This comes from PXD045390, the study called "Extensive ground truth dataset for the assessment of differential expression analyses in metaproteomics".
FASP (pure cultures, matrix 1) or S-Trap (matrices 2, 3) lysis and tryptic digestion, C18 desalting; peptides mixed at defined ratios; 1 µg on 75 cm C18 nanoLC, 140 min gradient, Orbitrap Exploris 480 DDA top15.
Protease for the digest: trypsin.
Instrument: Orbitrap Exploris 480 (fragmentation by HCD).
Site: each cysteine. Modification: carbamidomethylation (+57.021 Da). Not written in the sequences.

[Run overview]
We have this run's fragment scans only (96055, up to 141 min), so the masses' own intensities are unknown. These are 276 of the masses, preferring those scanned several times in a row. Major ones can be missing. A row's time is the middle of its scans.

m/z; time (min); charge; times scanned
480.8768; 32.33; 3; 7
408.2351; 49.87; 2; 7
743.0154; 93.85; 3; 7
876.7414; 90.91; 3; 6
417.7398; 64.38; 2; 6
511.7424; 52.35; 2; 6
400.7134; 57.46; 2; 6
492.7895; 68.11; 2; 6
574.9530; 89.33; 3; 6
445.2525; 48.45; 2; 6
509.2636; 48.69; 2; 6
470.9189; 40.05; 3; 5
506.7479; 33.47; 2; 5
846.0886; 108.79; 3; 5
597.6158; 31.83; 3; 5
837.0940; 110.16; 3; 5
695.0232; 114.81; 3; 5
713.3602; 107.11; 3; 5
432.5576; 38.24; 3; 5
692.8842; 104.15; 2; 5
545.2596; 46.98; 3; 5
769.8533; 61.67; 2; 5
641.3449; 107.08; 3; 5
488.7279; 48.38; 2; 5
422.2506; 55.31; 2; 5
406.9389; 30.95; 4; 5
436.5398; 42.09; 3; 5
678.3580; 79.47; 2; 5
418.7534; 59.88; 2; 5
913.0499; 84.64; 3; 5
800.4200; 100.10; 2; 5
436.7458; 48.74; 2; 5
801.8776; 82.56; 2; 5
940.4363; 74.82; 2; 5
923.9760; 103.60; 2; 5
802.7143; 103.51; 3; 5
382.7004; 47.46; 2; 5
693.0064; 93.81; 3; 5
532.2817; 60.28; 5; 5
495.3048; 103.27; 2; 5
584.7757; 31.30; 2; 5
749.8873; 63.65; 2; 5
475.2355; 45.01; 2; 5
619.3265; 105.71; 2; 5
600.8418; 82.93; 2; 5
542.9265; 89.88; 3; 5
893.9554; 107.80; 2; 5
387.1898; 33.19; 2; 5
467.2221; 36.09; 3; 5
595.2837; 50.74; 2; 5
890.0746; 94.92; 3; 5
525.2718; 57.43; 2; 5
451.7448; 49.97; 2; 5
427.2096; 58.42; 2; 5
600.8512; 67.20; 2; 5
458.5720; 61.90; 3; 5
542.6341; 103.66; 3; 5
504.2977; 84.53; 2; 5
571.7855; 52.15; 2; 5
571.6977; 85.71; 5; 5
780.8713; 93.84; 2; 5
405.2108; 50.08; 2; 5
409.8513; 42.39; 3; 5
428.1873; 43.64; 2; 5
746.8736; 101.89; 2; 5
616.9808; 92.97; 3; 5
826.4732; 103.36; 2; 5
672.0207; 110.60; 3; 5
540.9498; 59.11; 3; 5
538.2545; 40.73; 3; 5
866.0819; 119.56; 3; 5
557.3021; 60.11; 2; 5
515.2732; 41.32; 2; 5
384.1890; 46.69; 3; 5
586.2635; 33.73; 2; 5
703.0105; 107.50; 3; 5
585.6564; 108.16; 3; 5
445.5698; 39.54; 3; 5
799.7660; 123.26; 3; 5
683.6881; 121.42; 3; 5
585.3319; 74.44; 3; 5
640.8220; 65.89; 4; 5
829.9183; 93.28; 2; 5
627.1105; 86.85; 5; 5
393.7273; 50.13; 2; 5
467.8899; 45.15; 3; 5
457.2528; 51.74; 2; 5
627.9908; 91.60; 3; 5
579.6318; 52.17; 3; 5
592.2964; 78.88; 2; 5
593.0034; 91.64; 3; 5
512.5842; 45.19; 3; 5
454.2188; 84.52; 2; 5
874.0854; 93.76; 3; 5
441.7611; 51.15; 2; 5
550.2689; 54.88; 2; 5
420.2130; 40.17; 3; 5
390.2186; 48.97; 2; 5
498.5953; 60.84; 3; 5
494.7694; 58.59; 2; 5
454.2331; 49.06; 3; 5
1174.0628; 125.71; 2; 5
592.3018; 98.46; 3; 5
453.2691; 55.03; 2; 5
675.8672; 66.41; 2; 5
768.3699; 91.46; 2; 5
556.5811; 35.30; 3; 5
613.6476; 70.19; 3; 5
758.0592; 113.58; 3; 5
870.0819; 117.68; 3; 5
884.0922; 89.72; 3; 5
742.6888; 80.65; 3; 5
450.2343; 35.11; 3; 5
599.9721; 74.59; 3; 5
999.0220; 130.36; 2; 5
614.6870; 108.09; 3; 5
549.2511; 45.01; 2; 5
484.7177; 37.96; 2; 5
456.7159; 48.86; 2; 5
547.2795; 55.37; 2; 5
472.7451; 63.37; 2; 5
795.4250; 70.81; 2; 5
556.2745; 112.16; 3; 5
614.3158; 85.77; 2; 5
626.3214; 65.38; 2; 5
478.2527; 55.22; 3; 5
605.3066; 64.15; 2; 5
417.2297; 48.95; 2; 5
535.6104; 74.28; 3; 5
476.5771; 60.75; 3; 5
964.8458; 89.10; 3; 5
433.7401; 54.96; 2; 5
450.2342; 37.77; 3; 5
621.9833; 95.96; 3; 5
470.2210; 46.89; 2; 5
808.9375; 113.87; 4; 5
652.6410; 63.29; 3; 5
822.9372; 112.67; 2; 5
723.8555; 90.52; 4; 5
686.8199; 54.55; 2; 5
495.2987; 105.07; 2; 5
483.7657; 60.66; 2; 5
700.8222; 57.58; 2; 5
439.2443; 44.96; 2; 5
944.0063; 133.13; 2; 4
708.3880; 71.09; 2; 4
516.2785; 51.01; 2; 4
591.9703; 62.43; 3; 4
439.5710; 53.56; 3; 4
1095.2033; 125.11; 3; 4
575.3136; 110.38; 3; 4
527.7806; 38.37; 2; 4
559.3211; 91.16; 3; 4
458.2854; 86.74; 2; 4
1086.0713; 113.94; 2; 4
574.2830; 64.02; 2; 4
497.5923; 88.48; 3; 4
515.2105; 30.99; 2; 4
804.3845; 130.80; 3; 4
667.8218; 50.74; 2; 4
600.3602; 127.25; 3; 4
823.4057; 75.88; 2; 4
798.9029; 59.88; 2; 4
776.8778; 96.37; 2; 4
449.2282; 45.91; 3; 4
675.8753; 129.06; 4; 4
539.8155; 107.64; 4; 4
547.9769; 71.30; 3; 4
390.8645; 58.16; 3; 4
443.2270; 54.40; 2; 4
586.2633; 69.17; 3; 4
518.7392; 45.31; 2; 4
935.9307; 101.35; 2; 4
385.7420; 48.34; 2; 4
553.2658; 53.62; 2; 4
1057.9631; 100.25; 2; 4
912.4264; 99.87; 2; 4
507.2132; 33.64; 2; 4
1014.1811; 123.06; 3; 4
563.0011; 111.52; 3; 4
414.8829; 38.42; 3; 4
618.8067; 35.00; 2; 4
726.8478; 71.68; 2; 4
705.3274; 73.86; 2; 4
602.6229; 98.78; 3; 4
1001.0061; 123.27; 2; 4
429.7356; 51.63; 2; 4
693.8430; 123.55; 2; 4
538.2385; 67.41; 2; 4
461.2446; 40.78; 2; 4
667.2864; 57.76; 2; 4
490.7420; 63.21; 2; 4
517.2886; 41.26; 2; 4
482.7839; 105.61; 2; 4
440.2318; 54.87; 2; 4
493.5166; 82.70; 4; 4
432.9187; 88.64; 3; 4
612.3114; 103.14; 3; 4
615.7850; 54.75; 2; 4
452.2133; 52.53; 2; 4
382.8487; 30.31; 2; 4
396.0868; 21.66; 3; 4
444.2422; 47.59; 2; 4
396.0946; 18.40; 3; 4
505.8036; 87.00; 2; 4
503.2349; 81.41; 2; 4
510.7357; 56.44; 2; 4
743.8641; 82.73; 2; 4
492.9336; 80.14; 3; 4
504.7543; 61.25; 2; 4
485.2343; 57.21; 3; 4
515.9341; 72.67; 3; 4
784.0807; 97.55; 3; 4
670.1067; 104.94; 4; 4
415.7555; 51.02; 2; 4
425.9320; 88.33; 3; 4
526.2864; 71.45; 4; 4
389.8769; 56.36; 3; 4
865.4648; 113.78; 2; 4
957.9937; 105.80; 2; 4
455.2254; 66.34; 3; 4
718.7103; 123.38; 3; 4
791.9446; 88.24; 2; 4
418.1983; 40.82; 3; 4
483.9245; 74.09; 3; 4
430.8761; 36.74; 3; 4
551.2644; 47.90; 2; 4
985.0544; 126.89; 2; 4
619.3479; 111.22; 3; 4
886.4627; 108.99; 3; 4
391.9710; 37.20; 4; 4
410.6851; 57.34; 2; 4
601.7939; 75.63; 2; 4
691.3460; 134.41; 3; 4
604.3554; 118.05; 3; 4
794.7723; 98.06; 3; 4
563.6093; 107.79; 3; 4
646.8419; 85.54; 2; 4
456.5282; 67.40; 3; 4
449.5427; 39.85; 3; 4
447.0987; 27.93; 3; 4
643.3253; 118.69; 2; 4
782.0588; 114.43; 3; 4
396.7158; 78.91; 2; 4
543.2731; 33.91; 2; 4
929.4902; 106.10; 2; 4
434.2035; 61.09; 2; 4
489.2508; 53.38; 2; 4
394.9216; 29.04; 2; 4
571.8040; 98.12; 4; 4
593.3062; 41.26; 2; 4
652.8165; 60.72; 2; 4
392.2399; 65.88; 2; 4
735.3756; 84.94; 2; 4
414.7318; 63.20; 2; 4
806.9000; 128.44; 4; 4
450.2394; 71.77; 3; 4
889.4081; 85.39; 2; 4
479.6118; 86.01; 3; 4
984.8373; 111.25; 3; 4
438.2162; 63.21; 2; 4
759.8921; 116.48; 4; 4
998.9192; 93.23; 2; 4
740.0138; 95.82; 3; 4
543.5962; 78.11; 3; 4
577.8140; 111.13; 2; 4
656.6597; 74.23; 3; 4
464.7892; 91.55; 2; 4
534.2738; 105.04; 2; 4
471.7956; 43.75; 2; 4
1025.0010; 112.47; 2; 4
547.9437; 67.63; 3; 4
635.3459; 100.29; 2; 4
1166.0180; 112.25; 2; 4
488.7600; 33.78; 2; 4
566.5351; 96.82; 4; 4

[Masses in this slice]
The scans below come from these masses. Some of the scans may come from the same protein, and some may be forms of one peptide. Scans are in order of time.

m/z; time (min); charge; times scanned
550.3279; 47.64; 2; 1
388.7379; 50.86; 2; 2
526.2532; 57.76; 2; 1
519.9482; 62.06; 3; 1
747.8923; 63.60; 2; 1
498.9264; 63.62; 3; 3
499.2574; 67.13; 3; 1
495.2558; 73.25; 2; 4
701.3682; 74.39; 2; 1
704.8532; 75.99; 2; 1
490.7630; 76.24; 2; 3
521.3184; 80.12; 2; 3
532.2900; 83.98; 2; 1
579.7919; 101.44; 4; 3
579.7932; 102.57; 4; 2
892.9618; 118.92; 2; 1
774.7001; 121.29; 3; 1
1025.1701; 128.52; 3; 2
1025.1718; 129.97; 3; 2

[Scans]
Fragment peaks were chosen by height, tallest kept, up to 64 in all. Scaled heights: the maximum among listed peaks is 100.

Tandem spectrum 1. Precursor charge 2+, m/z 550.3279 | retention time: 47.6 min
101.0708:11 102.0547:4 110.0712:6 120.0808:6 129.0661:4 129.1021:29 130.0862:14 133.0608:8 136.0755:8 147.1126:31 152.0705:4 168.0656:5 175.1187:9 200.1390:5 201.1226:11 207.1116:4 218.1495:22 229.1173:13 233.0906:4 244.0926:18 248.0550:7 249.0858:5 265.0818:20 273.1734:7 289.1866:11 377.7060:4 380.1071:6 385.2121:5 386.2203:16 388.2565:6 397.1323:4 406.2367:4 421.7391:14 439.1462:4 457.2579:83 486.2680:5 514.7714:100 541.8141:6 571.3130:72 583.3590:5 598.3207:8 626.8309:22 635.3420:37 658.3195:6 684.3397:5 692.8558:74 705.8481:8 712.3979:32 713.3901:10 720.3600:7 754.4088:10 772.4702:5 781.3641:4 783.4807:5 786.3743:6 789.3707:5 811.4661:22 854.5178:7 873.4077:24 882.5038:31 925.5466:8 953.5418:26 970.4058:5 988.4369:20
Proposed peptide: RLLAEEVAAK
Confidence: very strong
Fragment assignments: 712.3979 (b6+) | 882.5038 (b8+) | 147.1126 (y1+) | 129.1021 (y1-H2O+) | 953.5418 (b9+) | 218.1495 (y2+) | 811.4661 (b7+) | 130.0862 (y1-NH3+) | 201.1226 (y2-NH3+) | 289.1866 (y3+) | 925.5466 (a9+) | 388.2565 (y4+) | 541.8141 (parent-NH3++) | 583.3590 (b5+) | 200.1390 (y2-H2O+) | 406.2367 (b7++) | 102.0547 (imm E)
Further peaks fit a co-eluting peptide: IDSGAYQGYK [z=2] - 229.1173 (b2+) | 658.3195 (y5+) | 786.3743 (y7+) | 873.4077 (y8+) | 988.4369 (y9+)

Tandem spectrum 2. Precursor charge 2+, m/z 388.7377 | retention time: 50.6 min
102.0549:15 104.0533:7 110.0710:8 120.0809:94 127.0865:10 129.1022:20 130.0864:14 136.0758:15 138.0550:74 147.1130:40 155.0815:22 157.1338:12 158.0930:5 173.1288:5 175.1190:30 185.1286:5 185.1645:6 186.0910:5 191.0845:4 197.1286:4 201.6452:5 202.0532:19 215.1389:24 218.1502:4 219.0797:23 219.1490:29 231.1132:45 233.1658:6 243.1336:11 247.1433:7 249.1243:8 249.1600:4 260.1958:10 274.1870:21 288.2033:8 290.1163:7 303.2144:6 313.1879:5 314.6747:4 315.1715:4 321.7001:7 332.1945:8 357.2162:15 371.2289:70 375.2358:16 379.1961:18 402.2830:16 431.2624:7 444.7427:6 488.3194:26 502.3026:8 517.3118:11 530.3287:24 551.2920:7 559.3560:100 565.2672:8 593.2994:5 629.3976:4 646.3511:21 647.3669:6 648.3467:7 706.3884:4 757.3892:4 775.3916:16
Proposed peptide: FVVVNAK
Confidence: very strong
Fragment assignments: 120.0809 (imm F) | 147.1130 (y1+) | 219.1490 (a2+) | 530.3287 (y5+) | 129.1022 (y1-H2O+) | 130.0864 (y1-NH3+) | 332.1945 (y3+) | 431.2624 (y4+) | 247.1433 (b2+) | 313.1879 (internal VVN) | 315.1715 (y3-NH3+) | 629.3976 (y6+) | 218.1502 (y2+)

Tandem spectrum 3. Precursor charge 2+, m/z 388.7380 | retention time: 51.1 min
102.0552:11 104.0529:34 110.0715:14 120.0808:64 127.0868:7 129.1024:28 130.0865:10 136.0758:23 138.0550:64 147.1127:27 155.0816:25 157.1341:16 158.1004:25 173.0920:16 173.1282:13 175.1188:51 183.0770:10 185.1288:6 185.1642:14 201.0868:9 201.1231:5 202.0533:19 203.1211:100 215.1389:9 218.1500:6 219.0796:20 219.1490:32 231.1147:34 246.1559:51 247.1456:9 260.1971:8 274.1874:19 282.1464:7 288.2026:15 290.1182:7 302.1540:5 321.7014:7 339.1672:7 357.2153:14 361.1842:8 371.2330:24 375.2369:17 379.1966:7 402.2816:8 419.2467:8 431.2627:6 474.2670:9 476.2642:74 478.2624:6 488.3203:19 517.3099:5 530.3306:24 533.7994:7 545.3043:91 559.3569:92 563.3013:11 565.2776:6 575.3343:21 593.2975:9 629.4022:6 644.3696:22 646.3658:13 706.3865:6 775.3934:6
Same precursor as scan 2 and at about the same time. The peaks in common include that scan's b2+, y1+, y2+, y4+, y5+ and y6+.
Proposed peptide: FVVVNAK
Confidence: strong
Fragment assignments: 120.0808 (imm F) | 219.1490 (a2+) | 129.1024 (y1-H2O+) | 147.1127 (y1+) | 530.3306 (y5+) | 130.0865 (y1-NH3+) | 247.1456 (b2+) | 431.2627 (y4+) | 218.1500 (y2+) | 629.4022 (y6+) | 201.1231 (y2-NH3+)

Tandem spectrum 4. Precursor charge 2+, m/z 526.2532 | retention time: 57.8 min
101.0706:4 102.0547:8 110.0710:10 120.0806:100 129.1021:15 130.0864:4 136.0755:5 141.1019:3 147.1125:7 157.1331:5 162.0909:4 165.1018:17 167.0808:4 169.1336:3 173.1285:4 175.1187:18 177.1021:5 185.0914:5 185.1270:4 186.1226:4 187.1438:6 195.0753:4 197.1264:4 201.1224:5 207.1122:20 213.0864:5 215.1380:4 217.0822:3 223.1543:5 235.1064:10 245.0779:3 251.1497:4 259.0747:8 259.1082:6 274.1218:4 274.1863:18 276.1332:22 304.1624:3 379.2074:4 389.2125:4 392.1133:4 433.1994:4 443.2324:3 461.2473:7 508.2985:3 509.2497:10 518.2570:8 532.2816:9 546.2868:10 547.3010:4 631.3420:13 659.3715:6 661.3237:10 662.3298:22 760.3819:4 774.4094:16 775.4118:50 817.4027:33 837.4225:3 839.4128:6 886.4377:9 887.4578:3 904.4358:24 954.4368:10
Proposed peptide: FSGEIEDVR
Confidence: very strong
Fragment assignments: 120.0806 (imm F) | 817.4027 (y7+) | 904.4358 (y8+) | 207.1122 (a2+) | 274.1863 (y2+) | 175.1187 (y1+) | 631.3420 (y5+) | 235.1064 (b2+) | 102.0547 (imm E) | 518.2570 (y4+) | 760.3819 (y6+) | 389.2125 (y3+) | 274.1218 (b3-H2O+) | 245.0779 (internal ED) | 217.0822 (internal ED-CO)
Further peaks fit a co-eluting peptide: FQLEAGAASR [z=2] - 276.1332 (b2+) | 461.2473 (y5+) | 532.2816 (y6+) | 661.3237 (y7+) | 774.4094 (y8+)

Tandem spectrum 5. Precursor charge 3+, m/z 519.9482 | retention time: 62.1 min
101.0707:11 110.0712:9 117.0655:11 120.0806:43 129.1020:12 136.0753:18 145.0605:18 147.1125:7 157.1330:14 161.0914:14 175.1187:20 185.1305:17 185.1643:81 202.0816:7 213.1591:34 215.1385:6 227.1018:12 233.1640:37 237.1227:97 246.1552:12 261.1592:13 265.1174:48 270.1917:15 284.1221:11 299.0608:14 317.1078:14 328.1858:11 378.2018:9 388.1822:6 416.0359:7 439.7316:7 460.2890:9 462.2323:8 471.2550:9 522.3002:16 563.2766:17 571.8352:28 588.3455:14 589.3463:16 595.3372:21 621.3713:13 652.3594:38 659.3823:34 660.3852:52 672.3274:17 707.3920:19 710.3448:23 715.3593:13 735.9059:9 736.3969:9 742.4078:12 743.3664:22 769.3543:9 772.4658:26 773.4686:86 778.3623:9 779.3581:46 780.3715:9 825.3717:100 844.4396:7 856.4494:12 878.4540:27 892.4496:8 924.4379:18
Proposed peptide: SGGDVVLVTANDVRR
Confidence: strong
Fragment assignments: 571.8352 (y10++) | 175.1187 (y1+) | 707.3920 (y13++) | 145.0605 (b2+) | 522.3002 (y9++) | 317.1078 (b4+) | 621.3713 (y11++) | 117.0655 (a2+) | 735.9059 (y14++) | 202.0816 (b3+)
Further peaks fit a co-eluting peptide: TYLAQTLAR [z=2] - 246.1552 (y2+) | 265.1174 (b2+) | 378.2018 (b3+) | 460.2890 (y4+) | 588.3455 (y5+) | 659.3823 (y6+) | 772.4658 (y7+)

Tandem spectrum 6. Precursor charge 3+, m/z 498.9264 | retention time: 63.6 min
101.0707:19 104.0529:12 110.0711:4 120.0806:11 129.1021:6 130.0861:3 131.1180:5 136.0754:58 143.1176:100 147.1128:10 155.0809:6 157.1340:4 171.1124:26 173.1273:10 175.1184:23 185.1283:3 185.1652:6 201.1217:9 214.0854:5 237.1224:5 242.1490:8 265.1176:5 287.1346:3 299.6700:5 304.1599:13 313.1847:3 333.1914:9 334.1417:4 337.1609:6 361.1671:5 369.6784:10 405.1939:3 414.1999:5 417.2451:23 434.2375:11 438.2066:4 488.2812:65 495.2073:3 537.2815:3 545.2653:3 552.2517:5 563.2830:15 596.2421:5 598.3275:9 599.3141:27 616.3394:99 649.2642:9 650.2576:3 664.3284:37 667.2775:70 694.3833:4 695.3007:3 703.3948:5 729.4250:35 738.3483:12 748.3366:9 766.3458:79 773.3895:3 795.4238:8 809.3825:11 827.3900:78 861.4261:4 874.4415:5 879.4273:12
Proposed peptide: AGAHTNDVIQALER
Confidence: very strong
Fragment assignments: 616.3394 (y5+) | 766.3458 (b8+) | 667.2775 (b7+) | 488.2812 (y4+) | 729.4250 (y6+) | 599.3141 (y5-NH3+) | 417.2451 (y3+) | 175.1184 (y1+) | 101.0707 (a2+) | 304.1599 (y2+) | 879.4273 (b9+) | 738.3483 (a8+) | 748.3366 (b8-H2O+) | 598.3275 (y5-H2O+) | 649.2642 (b7-H2O+) | 242.1490 (internal IQ) | 337.1609 (b4+) | 552.2517 (b6+) | 299.6700 (y5-H2O++) | 438.2066 (b5+) | 110.0711 (imm H) | 861.4261 (b9-H2O+) | 334.1417 (b7++) | 157.1340 (internal AL-CO) | 650.2576 (b7-NH3+) | 287.1346 (y2-NH3+) | 185.1283 (internal AL) | 313.1847 (internal IQA)

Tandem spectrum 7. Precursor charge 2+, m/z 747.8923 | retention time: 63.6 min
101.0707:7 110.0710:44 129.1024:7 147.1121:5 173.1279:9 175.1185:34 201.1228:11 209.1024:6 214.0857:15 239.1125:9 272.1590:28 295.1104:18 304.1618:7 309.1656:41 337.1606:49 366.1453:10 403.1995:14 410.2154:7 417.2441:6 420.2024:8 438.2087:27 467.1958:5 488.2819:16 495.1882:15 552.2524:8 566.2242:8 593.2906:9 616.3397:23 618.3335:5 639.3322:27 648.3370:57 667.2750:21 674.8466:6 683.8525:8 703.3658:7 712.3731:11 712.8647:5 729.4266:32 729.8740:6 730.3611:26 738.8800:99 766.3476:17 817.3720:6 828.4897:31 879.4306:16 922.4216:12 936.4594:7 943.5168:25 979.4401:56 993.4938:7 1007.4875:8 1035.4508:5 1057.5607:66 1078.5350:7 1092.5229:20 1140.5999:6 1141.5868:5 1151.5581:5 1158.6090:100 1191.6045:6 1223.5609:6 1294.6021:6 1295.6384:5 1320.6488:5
The same neutral mass as scan 6, in a different charge state and at about the same time. Shared peaks include that scan's b8+, b9+, y1+, y2+, y3+, y4+, y5+ and y6+.
Proposed peptide: AGAHTNDVIQALER
Confidence: strong
Fragment assignments: 1158.6090 (y10+) | 738.8800 (parent-H2O++) | 1057.5607 (y9+) | 648.3370 (y11++) | 337.1606 (b4+) | 110.0710 (imm H) | 309.1656 (a4+) | 175.1185 (y1+) | 729.4266 (y6+) | 828.4897 (y7+) | 639.3322 (y11-H2O++) | 438.2087 (b5+) | 943.5168 (y8+) | 616.3397 (y5+) | 667.2750 (b7+) | 766.3476 (b8+) | 879.4306 (b9+) | 488.2819 (y4+) | 712.3731 (y13++) | 239.1125 (internal HT) | 683.8525 (y12++) | 420.2024 (b5-H2O+) | 1007.4875 (b10+) | 552.2524 (b6+) | 101.0707 (a2+) | 410.2154 (a5+) | 703.3658 (y13-H2O++) | 304.1618 (y2+) | 1078.5350 (b11+) | 1140.5999 (y10-H2O+) | 209.1024 (internal AH) | 417.2441 (y3+) | 1191.6045 (b12+) | 674.8466 (y12-H2O++) | 1320.6488 (b13+) | 1141.5868 (y10-NH3+)

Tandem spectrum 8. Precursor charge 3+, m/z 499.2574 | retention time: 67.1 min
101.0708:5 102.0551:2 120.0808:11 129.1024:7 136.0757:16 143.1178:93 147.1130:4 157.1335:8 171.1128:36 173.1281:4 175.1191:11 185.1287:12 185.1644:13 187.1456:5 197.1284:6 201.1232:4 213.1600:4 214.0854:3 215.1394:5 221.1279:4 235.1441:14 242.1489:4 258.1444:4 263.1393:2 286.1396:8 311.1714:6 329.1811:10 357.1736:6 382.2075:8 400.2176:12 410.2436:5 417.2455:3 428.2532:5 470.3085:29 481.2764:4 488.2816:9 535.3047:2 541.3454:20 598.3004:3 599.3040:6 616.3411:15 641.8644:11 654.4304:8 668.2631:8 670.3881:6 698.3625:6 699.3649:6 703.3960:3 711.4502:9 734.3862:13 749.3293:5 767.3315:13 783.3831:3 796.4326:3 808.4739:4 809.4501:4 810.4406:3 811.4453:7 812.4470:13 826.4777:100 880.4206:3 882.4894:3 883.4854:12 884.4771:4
Compared with scan 7, the neutral mass is about 0.98 Da heavier. Shared peaks include that scan's y1+, y3+, y4+ and y5+. Shifted by that mass: that scan's b7+ to 668.2631, b8+ to 767.3315, b9+ to 880.4206.
Proposed peptide: AGAHTN(deam)DVIQALER
Confidence: moderate
Fragment assignments: 616.3411 (y5+) | 767.3315 (b8+) | 400.2176 (y3-NH3+) | 175.1191 (y1+) | 488.2816 (y4+) | 668.2631 (b7+) | 101.0708 (a2+) | 417.2455 (y3+) | 880.4206 (b9+) | 102.0551 (imm E)

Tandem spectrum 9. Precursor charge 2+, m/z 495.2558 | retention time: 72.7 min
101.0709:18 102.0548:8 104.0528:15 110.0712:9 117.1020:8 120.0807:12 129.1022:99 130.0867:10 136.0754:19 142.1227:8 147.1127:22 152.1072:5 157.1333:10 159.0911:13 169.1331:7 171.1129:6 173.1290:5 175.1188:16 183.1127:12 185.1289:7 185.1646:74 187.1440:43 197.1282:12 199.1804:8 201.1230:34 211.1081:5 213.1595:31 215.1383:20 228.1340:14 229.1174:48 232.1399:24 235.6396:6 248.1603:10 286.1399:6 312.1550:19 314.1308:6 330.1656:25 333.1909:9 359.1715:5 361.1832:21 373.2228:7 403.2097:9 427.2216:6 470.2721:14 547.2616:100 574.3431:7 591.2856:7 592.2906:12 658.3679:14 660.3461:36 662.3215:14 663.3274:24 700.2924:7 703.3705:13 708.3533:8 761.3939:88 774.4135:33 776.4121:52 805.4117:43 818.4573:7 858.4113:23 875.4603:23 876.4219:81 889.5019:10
Proposed peptide: IDTLWEGR
Confidence: very strong
Fragment assignments: 547.2616 (y4+) | 761.3939 (y6+) | 876.4219 (y7+) | 229.1174 (b2+) | 660.3461 (y5+) | 201.1230 (a2+) | 330.1656 (b3+) | 232.1399 (y2+) | 858.4113 (y7-H2O+) | 361.1832 (y3+) | 312.1550 (b3-H2O+) | 175.1188 (y1+) | 159.0911 (imm W) | 102.0548 (imm E) | 211.1081 (b2-H2O+)

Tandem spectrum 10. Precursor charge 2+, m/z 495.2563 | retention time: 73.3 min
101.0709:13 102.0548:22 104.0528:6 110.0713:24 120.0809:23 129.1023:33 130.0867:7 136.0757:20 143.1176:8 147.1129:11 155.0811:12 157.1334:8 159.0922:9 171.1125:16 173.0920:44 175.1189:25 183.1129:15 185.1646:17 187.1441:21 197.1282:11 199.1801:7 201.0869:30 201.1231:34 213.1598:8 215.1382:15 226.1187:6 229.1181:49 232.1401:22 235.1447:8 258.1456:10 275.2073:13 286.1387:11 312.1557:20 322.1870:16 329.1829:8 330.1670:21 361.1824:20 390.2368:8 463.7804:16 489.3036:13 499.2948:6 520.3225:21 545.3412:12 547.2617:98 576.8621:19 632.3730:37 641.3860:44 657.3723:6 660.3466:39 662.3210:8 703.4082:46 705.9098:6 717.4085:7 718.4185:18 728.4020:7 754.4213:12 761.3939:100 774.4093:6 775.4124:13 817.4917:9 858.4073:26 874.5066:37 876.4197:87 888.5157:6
The same precursor as scan 9. The peaks in common include that scan's b3+, y1+, y2+, y3+, y4+, y5+, y6+ and y7+.
Proposed peptide: IDTLWEGR
Confidence: very strong
Fragment assignments: 761.3939 (y6+) | 547.2617 (y4+) | 876.4197 (y7+) | 229.1181 (b2+) | 660.3466 (y5+) | 201.1231 (a2+) | 858.4073 (y7-H2O+) | 175.1189 (y1+) | 232.1401 (y2+) | 102.0548 (imm E) | 187.1441 (internal TL-CO) | 330.1670 (b3+) | 361.1824 (y3+) | 312.1557 (b3-H2O+) | 215.1382 (internal TL) | 197.1282 (internal TL-H2O) | 159.0922 (imm W)

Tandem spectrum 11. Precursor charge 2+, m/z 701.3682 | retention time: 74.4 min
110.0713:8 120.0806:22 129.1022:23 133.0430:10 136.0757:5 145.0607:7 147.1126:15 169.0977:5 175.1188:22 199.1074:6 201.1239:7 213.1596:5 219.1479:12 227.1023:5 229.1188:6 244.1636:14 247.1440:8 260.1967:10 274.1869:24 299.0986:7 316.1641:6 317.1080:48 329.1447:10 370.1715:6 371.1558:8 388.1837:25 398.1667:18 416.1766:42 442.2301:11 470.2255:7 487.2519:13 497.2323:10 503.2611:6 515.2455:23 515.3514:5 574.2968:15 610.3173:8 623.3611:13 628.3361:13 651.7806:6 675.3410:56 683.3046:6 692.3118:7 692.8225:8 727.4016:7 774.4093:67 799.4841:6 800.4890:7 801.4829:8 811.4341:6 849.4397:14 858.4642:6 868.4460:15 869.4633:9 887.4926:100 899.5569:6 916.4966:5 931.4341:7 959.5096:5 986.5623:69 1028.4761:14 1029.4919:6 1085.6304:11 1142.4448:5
Compared with scan 5, this peptide measures about 156.10 Da lighter. The peaks in common include scan 5's b2+, b4+ and y1+.
Proposed peptide: SGGDVVLVTANDVR
Confidence: very strong
Fragment assignments: 887.4926 (y8+) | 986.5623 (y9+) | 774.4093 (y7+) | 675.3410 (y6+) | 317.1080 (b4+) | 416.1766 (b5+) | 388.1837 (a5+) | 274.1869 (y2+) | 515.2455 (b6+) | 175.1188 (y1+) | 398.1667 (b5-H2O+) | 574.2968 (y5+) | 487.2519 (a6+) | 1085.6304 (y10+) | 329.1447 (internal NDV) | 497.2323 (b6-H2O+) | 610.3173 (b7-H2O+) | 145.0607 (b2+) | 201.1239 (internal VT) | 727.4016 (b8+) | 299.0986 (b4-H2O+) | 503.2611 (y4+) | 213.1596 (internal VL)

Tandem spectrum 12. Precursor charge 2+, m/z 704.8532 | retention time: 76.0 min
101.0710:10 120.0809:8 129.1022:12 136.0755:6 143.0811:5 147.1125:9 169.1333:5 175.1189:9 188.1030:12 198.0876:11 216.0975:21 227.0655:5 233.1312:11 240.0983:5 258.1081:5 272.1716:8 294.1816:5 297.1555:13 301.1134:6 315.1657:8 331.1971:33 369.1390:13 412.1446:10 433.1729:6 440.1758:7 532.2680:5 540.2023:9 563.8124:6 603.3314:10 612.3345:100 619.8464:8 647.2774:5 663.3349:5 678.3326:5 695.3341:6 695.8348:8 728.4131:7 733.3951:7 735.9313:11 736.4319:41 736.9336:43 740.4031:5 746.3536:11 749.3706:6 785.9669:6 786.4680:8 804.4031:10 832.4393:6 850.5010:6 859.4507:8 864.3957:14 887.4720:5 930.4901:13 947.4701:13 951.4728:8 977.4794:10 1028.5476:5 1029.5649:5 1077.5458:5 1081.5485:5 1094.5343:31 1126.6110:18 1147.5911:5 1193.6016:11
Proposed peptide: NTVFDSDVTVPSK
Confidence: very strong
Fragment assignments: 331.1971 (y3+) | 1094.5343 (y10+) | 216.0975 (b2+) | 297.1555 (b3-H2O+) | 947.4701 (y9+) | 188.1030 (a2+) | 129.1022 (y1-H2O+) | 1193.6016 (y11+) | 198.0876 (b2-H2O+) | 147.1125 (y1+) | 315.1657 (b3+) | 120.0809 (imm F) | 832.4393 (y8+)
Further peaks fit a co-eluting peptide: ADPPVAIVDGNVDK [z=2] - 532.2680 (y5+) | 859.4507 (y8+) | 930.4901 (y9+) | 1126.6110 (y11+)

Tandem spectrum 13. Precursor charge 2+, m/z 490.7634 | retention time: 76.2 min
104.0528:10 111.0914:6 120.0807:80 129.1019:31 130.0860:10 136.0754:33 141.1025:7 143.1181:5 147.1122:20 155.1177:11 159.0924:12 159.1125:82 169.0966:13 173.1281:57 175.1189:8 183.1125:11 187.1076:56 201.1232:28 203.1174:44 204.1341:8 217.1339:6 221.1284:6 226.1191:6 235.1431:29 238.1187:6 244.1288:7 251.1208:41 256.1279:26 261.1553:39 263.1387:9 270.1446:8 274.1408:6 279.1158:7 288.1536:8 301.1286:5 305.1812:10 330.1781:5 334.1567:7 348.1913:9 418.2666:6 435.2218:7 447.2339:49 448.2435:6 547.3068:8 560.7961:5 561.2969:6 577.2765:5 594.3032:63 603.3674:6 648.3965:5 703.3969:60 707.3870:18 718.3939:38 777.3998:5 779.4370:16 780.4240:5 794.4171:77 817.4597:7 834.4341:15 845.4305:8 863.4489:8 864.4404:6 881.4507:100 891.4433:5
Proposed peptide: VSSLFWNK
Confidence: very strong
Fragment assignments: 881.4507 (y7+) | 159.1125 (a2+) | 120.0807 (imm F) | 794.4171 (y6+) | 594.3032 (y4+) | 173.1281 (internal SL-CO) | 187.1076 (b2+) | 447.2339 (y3+) | 261.1553 (y2+) | 129.1019 (y1-H2O+) | 201.1232 (internal SL) | 256.1279 (b3-H2O+) | 147.1122 (y1+) | 707.3870 (y5+) | 169.0966 (b2-H2O+) | 159.0924 (imm W) | 183.1125 (internal SL-H2O) | 130.0860 (y1-NH3+) | 348.1913 (internal SLF) | 288.1536 (internal SSL) | 270.1446 (internal SSL-H2O) | 435.2218 (internal SSLF) | 244.1288 (y2-NH3+) | 334.1567 (internal FW) | 274.1408 (b3+) | 330.1781 (internal SLF-H2O) | 777.3998 (y6-NH3+) | 577.2765 (y4-NH3+) | 301.1286 (internal WN)

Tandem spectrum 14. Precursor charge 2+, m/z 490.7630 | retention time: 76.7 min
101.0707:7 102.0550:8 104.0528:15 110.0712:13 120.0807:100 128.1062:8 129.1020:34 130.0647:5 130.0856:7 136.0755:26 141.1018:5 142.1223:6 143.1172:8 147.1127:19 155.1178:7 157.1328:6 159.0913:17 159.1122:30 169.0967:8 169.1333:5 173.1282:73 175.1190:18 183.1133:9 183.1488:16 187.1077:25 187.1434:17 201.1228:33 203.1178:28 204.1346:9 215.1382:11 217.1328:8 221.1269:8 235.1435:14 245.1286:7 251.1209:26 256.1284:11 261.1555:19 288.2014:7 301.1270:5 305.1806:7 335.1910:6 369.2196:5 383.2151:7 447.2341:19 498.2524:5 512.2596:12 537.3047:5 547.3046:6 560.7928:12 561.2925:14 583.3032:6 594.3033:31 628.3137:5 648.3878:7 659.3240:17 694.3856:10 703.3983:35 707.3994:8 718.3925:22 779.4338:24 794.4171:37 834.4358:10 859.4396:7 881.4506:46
The same precursor as scan 13 and at about the same time. The peaks in common include scan 13's b2+, y1+, y2+, y3+, y4+, y6+ and y7+.
Proposed peptide: VSSLFWNK
Confidence: very strong
Fragment assignments: 120.0807 (imm F) | 881.4506 (y7+) | 794.4171 (y6+) | 129.1020 (y1-H2O+) | 594.3033 (y4+) | 159.1122 (a2+) | 187.1077 (b2+) | 447.2341 (y3+) | 147.1127 (y1+) | 261.1555 (y2+) | 159.0913 (imm W) | 256.1284 (b3-H2O+) | 169.0967 (b2-H2O+) | 130.0856 (y1-NH3+)

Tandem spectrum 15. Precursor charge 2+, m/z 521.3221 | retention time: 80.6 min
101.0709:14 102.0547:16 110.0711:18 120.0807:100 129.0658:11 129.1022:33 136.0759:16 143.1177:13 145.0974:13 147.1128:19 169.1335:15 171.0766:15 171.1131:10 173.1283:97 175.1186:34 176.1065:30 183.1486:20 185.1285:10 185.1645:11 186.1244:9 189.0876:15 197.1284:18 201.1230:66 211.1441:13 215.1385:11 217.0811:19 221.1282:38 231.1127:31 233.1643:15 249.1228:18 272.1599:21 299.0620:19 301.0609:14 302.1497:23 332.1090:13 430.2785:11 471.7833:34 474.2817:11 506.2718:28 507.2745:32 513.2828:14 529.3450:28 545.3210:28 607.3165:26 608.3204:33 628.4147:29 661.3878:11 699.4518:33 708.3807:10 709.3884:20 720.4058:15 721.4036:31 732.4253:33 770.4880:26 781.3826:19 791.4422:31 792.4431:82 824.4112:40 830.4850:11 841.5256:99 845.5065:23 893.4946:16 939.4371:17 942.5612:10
Proposed peptide: TVAAAVVAAIR
Confidence: very strong
Fragment assignments: 841.5256 (y9+) | 173.1283 (a2+) | 201.1230 (b2+) | 175.1186 (y1+) | 699.4518 (y7+) | 628.4147 (y6+) | 529.3450 (y5+) | 770.4880 (y8+) | 272.1599 (b3+) | 430.2785 (y4+)
Further peaks fit a co-eluting peptide: VPLASGLLSGK [z=2] - 147.1128 (y1+) | 197.1284 (b2+) | 661.3878 (y7+) | 732.4253 (y8+) | 845.5065 (y9+) | 942.5612 (y10+)

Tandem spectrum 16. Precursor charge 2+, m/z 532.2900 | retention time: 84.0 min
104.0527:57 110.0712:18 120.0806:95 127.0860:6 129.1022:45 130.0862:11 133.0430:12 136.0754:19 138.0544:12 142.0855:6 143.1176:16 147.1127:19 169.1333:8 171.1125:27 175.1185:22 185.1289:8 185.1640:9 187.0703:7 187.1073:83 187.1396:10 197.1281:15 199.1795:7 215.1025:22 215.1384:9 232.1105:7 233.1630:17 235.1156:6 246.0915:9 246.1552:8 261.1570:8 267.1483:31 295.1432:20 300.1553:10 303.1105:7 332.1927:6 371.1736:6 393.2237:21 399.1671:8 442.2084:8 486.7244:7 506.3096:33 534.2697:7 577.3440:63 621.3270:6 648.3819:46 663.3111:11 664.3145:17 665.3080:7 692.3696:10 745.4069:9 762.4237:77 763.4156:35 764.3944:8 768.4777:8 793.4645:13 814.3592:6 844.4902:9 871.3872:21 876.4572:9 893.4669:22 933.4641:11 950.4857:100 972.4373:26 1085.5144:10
Proposed peptide: IGMNAALFAR
Confidence: very strong
Fragment assignments: 950.4857 (y9+) | 120.0806 (imm F) | 762.4237 (y7+) | 577.3440 (y5+) | 104.0527 (imm M) | 648.3819 (y6+) | 506.3096 (y4+) | 171.1125 (b2+) | 893.4669 (y8+) | 175.1185 (y1+) | 393.2237 (y3+) | 233.1630 (internal LF-CO) | 143.1176 (a2+) | 933.4641 (y9-NH3+) | 246.0915 (internal MN) | 399.1671 (b4-NH3+) | 185.1289 (internal AL) | 261.1570 (internal LF) | 246.1552 (y2+) | 303.1105 (internal GMN)
Further peaks fit a co-eluting peptide: DVFFLTGTDEHGQK [z=3] - 147.1127 (y1+) | 215.1025 (b2+) | 332.1927 (y3+) | 871.3872 (y8+) | 972.4373 (y9+) | 1085.5144 (y10+)

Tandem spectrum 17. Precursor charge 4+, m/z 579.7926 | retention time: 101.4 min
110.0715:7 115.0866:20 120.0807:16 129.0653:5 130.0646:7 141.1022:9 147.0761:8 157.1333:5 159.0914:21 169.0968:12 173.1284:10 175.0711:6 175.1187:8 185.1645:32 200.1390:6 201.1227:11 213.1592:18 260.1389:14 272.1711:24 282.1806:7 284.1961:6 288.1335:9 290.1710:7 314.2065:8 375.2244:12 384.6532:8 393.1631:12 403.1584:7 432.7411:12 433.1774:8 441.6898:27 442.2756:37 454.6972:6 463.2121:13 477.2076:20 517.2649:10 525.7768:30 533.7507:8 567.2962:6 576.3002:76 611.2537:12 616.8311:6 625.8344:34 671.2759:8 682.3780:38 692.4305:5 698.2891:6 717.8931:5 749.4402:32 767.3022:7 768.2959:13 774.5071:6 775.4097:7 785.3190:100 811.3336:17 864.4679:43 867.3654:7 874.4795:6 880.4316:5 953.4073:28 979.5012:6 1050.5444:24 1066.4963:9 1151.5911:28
Proposed peptide: SSPHDFNPALVTWDGLHGLPR
Confidence: moderate
Other contenders: PSSHDFNPALVTWDGLHGLPR, very weak
The evidence is split between these peptides.
Fragment assignments (first sequence): 785.3190 (b7+) | 576.3002 (y10++) | 864.4679 (y8+) | 682.3780 (y12++) | 442.2756 (y4+) | 625.8344 (y11++) | 749.4402 (y7+) | 185.1645 (internal LV-CO) | 525.7768 (y9++) | 1151.5911 (y10+) | 953.4073 (b9+) | 441.6898 (b8++) | 1050.5444 (y9+) | 272.1711 (y2+) | 159.0914 (imm W) | 477.2076 (b9++) | 213.1592 (internal LV) | 120.0807 (imm F) | 260.1389 (internal TW-CO) | 768.2959 (b7-NH3+) | 432.7411 (y8++) | 393.1631 (b7++) | 169.0968 (internal PA) | 375.2244 (y7++) | 611.2537 (internal PHDFN) | 201.1227 (internal VT) | 517.2649 (y9-NH3++) | 173.1284 (internal VT-CO) | 288.1335 (internal TW) | 1066.4963 (b10+) | 141.1022 (internal PA-CO) | 147.0761 (a2+) | 175.1187 (y1+) | 384.6532 (b7-NH3++) | 314.2065 (internal LVT) | 433.1774 (b8-NH3++) | 533.7507 (b10++) | 671.2759 (b6+) | 110.0715 (imm H) | 403.1584 (internal TWD) | 767.3022 (b7-H2O+) | 290.1710 (y5++) | 282.1806 (internal PAL) | 175.0711 (b2+) | 567.2962 (y10-H2O++) | 284.1961 (internal ALV) | 616.8311 (y11-H2O++) | 717.8931 (y13++)

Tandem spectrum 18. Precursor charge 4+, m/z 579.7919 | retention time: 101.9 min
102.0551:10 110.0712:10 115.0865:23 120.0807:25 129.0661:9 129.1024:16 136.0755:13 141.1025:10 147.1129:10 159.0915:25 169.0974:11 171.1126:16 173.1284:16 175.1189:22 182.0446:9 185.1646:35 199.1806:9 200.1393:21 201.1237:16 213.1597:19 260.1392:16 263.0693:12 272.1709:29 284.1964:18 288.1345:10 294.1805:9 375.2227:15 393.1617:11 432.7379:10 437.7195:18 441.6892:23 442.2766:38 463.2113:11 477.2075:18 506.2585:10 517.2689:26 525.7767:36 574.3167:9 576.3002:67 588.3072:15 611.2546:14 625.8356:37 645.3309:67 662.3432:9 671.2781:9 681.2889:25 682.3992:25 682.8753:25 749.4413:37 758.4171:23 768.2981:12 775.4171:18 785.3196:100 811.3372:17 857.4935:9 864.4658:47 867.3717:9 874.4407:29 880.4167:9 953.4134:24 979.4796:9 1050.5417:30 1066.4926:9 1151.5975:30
Proposed peptide: PSSHDFNPALVTWDGLHGLPR
Confidence: moderate
Other contenders: SSPHDFNPALVTWDGLHGLPR, very weak
The evidence is split between these peptides.
Fragment assignments (first sequence): 785.3196 (b7+) | 576.3002 (y10++) | 864.4658 (y8+) | 442.2766 (y4+) | 625.8356 (y11++) | 749.4413 (y7+) | 525.7767 (y9++) | 185.1646 (internal LV-CO) | 1151.5975 (y10+) | 1050.5417 (y9+) | 272.1709 (y2+) | 517.2689 (y9-NH3++) | 120.0807 (imm F) | 159.0915 (imm W) | 953.4134 (b9+) | 441.6892 (b8++) | 175.1189 (y1+) | 213.1597 (internal LV) | 284.1964 (internal ALV) | 477.2075 (b9++) | 171.1126 (internal GL) | 260.1392 (internal TW-CO) | 201.1237 (internal VT) | 173.1284 (internal VT-CO) | 375.2227 (y7++) | 768.2981 (b7-NH3+) | 393.1617 (b7++) | 169.0974 (internal PA) | 141.1025 (internal PA-CO) | 110.0712 (imm H) | 288.1345 (internal TW) | 432.7379 (y8++) | 671.2781 (b6+) | 1066.4926 (b10+)

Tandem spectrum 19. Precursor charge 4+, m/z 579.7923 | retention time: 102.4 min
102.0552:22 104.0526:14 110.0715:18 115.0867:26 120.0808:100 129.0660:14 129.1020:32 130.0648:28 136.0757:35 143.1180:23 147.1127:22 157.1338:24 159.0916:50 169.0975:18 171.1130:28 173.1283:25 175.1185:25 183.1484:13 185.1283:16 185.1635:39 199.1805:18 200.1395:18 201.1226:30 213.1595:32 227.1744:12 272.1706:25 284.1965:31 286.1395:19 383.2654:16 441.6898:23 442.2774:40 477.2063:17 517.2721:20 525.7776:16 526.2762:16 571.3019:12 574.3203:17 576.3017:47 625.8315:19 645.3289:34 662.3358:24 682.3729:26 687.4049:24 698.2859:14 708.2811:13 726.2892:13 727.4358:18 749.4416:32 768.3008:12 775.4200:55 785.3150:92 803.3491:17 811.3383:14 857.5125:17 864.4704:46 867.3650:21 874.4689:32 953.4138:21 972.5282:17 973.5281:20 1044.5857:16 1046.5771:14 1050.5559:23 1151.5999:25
Proposed peptide: PSSHDFNPALVTWDGLHGLPR
Confidence: moderate
Other contenders: SSPHDFNPALVTWDGLHGLPR, very weak
The evidence is split between these peptides.
Fragment assignments (first sequence): 120.0808 (imm F) | 785.3150 (b7+) | 159.0916 (imm W) | 576.3017 (y10++) | 864.4704 (y8+) | 442.2774 (y4+) | 185.1635 (internal LV-CO) | 213.1595 (internal LV) | 749.4416 (y7+) | 284.1965 (internal ALV) | 201.1226 (internal VT) | 171.1130 (internal GL) | 682.3729 (y12++) | 173.1283 (internal VT-CO) | 175.1185 (y1+) | 272.1706 (y2+) | 1151.5999 (y10+) | 157.1338 (internal AL-CO) | 441.6898 (b8++) | 143.1180 (internal GL-CO) | 1050.5559 (y9+) | 953.4138 (b9+) | 517.2721 (y9-NH3++) | 286.1395 (internal DGL) | 625.8315 (y11++) | 110.0715 (imm H) | 169.0975 (internal PA) | 477.2063 (b9++) | 526.2762 (y9++ isotope) | 185.1283 (internal AL) | 525.7776 (y9++) | 768.3008 (b7-NH3+)

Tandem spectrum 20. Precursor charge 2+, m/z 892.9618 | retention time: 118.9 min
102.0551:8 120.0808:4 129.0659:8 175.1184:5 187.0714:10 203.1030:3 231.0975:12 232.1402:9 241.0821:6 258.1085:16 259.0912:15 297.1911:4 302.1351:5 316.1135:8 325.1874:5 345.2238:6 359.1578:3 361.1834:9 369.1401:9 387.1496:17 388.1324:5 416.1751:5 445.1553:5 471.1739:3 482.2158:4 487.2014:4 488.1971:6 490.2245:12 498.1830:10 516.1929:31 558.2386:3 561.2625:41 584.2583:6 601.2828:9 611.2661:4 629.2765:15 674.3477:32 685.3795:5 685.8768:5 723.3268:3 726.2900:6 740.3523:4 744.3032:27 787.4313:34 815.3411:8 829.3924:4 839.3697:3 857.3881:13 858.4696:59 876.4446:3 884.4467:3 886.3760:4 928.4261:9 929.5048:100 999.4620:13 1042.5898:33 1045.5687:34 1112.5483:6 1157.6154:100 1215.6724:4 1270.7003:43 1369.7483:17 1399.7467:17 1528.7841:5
Proposed peptide: AGEEQIDIAALIAEEGR
Confidence: strong
Fragment assignments: 929.5048 (y9+) | 1157.6154 (y11+) | 858.4696 (y8+) | 1270.7003 (y12+) | 561.2625 (y5+) | 787.4313 (y7+) | 1042.5898 (y10+) | 674.3477 (y6+) | 387.1496 (b4+) | 258.1085 (b3+) | 259.0912 (internal EE) | 490.2245 (y4+) | 231.0975 (internal EE-CO) | 498.1830 (b5-NH3+) | 187.0714 (internal GE) | 369.1401 (b4-H2O+) | 361.1834 (y3+) | 232.1402 (y2+) | 316.1135 (internal GEE) | 102.0551 (imm E) | 129.0659 (b2+) | 726.2900 (b7-NH3+) | 241.0821 (internal EE-H2O) | 175.1184 (y1+) | 611.2661 (b6-NH3+) | 359.1578 (a4+) | 884.4467 (parent-NH3++)

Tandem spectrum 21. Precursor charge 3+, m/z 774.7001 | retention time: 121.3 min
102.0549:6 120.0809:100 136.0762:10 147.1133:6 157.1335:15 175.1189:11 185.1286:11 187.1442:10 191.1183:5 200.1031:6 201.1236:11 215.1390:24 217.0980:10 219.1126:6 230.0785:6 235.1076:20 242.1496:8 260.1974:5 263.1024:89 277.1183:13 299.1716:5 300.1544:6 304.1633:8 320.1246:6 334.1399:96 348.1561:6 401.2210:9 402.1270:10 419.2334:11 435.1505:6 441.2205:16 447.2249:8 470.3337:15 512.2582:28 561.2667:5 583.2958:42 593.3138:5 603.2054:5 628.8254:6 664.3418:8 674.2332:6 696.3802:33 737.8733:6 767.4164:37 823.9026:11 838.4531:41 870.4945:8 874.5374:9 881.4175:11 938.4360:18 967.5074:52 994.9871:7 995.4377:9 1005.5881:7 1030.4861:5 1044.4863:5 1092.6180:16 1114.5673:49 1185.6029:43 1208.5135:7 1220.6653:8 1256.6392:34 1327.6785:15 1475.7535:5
Proposed peptide: FDALNDGDFAAAFEAALAAHER
Confidence: very strong
Fragment assignments: 120.0809 (imm F) | 334.1399 (b3+) | 263.1024 (b2+) | 1114.5673 (y10+) | 1185.6029 (y11+) | 583.2958 (y5+) | 838.4531 (y8+) | 767.4164 (y7+) | 1256.6392 (y12+) | 696.3802 (y6+) | 512.2582 (y4+) | 235.1076 (a2+) | 938.4360 (y18++) | 441.2205 (y3+) | 157.1335 (internal AL-CO) | 1327.6785 (y13+) | 277.1183 (internal FE) | 823.9026 (y16++) | 175.1189 (y1+) | 881.4175 (y17++) | 185.1286 (internal AL) | 402.1270 (internal NDGD) | 664.3418 (y13++) | 304.1633 (y2+) | 447.2249 (b4+) | 1208.5135 (b12+) | 994.9871 (y19++) | 320.1246 (internal GDF) | 102.0549 (imm E) | 435.1505 (internal DGDF) | 300.1544 (internal DAL) | 737.8733 (y14++) | 348.1561 (internal AFE) | 628.8254 (y12++) | 230.0785 (internal ND) | 219.1126 (internal FA) | 561.2667 (b5+) | 299.1716 (internal ALN) | 191.1183 (internal FA-CO)

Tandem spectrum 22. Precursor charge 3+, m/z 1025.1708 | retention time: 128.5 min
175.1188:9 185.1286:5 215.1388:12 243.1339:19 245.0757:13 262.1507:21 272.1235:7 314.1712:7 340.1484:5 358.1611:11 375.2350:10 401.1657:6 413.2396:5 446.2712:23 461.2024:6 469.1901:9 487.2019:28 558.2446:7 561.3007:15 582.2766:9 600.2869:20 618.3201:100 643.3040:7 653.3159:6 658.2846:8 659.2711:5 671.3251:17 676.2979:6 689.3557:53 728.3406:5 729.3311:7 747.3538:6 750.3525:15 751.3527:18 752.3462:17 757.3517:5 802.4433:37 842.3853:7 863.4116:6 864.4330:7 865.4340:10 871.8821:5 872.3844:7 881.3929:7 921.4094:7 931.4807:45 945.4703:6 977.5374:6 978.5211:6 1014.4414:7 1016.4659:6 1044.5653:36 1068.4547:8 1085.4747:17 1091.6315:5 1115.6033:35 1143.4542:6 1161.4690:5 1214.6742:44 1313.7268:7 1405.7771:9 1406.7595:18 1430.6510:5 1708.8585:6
Proposed peptide: EIDEIAGNGDAPTFDNTVVALEIAGDALSR
Confidence: very strong
Fragment assignments: 618.3201 (y6+) | 689.3557 (y7+) | 931.4807 (y9+) | 1214.6742 (y12+) | 802.4433 (y8+) | 1044.5653 (y10+) | 1115.6033 (y11+) | 487.2019 (b4+) | 446.2712 (y4+) | 262.1507 (y2+) | 600.2869 (b5+) | 243.1339 (b2+) | 671.3251 (b6+) | 1085.4747 (b11+) | 561.3007 (y5+) | 245.0757 (internal DE) | 215.1388 (a2+) | 358.1611 (b3+) | 375.2350 (y3+) | 175.1188 (y1+) | 582.2766 (b5-H2O+) | 469.1901 (b4-H2O+) | 1068.4547 (b11-NH3+) | 1014.4414 (b10+) | 842.3853 (b8+) | 314.1712 (internal EIA) | 881.3929 (b9-H2O+) | 653.3159 (b6-H2O+) | 676.2979 (internal PTFDNT) | 461.2024 (internal PTFD) | 340.1484 (b3-H2O+) | 185.1286 (internal IA) | 413.2396 (internal VALE) | 728.3406 (b7+) | 1430.6510 (b14+)

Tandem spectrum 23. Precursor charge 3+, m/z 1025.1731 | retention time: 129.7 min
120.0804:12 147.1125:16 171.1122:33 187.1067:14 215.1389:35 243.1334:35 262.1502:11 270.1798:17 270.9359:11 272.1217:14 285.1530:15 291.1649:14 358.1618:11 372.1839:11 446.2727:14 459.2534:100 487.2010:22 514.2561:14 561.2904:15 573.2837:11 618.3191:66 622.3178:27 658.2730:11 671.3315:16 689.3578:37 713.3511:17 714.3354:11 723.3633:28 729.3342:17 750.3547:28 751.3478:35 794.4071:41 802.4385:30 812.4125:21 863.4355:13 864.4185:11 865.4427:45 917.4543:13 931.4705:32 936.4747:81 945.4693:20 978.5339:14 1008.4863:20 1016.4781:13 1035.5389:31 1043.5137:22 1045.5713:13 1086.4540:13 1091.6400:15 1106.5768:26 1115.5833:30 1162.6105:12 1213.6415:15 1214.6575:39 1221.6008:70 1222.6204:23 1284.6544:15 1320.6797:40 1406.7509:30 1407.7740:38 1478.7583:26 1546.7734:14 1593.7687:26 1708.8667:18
The same precursor as scan 22. The peaks in common include that scan's y4+, y5+, y6+, y7+, y8+, y9+, y11+ and y12+.
Proposed peptide: EIDEIAGNGDAPTFDNTVVALEIAGDALSR
Confidence: strong
Fragment assignments: 618.3191 (y6+) | 1214.6575 (y12+) | 689.3578 (y7+) | 243.1334 (b2+) | 215.1389 (a2+) | 931.4705 (y9+) | 802.4385 (y8+) | 1115.5833 (y11+) | 487.2010 (b4+) | 671.3315 (b6+) | 561.2904 (y5+) | 446.2727 (y4+) | 120.0804 (imm F) | 262.1502 (y2+) | 358.1618 (b3+)
Further peaks fit a co-eluting peptide: VAVSTDGTVDAVAAATYPASGK [z=2] - 147.1125 (y1+) | 171.1122 (b2+) | 270.1798 (b3+) | 291.1649 (y3+) | 459.2534 (y5+) | 573.2837 (b6+) | 622.3178 (y6+) | 723.3633 (y7+) | 794.4071 (y8+) | 865.4427 (y9+) | 936.4747 (y10+) | 1035.5389 (y11+) | 1106.5768 (y12+) | 1221.6008 (y13+) | 1320.6797 (y14+) | 1593.7687 (y17+)

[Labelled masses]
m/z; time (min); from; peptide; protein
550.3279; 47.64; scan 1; RLLAEEVAAK; Uncharacterized protein (Q1MHE0)
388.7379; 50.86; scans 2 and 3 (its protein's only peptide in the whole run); FVVVNAK; Transmembrane FxsA-family protein (Q1MNF0) (rests on one peptide)
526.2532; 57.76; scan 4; FSGEIEDVR; Uncharacterized protein (Q1MHE0)
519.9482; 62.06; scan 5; SGGDVVLVTANDVRR; Uncharacterized protein (Q1M8J7)
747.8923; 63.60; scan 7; AGAHTNDVIQALER; dcp
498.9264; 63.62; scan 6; AGAHTNDVIQALER; dcp
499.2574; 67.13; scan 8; AGAHTN(deam)DVIQALER (uncertain); dcp, if the peptide is right
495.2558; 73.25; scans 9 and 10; IDTLWEGR; dcp
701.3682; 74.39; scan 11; SGGDVVLVTANDVR; Uncharacterized protein (Q1M8J7)
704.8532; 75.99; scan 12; NTVFDSDVTVPSK; Uncharacterized protein (Q1MHE0)
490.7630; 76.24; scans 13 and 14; VSSLFWNK; dcp
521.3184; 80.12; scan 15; TVAAAVVAAIR; Uncharacterized protein (Q1MHE0)
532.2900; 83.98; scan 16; IGMNAALFAR; dcp
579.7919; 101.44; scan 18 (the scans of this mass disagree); PSSHDFNPALVTWDGLHGLPR (uncertain); -
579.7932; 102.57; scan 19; PSSHDFNPALVTWDGLHGLPR (uncertain); -
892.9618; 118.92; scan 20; AGEEQIDIAALIAEEGR; a variant or close relative of dcp
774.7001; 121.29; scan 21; FDALNDGDFAAAFEAALAAHER; dcp
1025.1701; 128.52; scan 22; EIDEIAGNGDAPTFDNTVVALEIAGDALSR; dcp
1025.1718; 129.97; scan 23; EIDEIAGNGDAPTFDNTVVALEIAGDALSR; dcp

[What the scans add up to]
- Scans 1, 4, 12 and 15: 4 peptides of Uncharacterized protein (RL2131, Q1MHE0, Rhizobium johnstonii). These scans cover residues 84-107, 125-133 and 143-152 of its 437 residues.
- Scans 5 and 11: 2 peptides of Uncharacterized protein (pRL90024, Q1M8J7, Rhizobium johnstonii). These scans cover residues 88-102 of its 116 residues.
- Scans 6, 7, 9, 10, 13, 14, 16, 20, 21, 22 and 23: 7 peptides of Peptidyl-dipeptidase (dcp, Q1MAP5, Rhizobium johnstonii) or of its close relatives. Scans 8 and 17 may belong here too.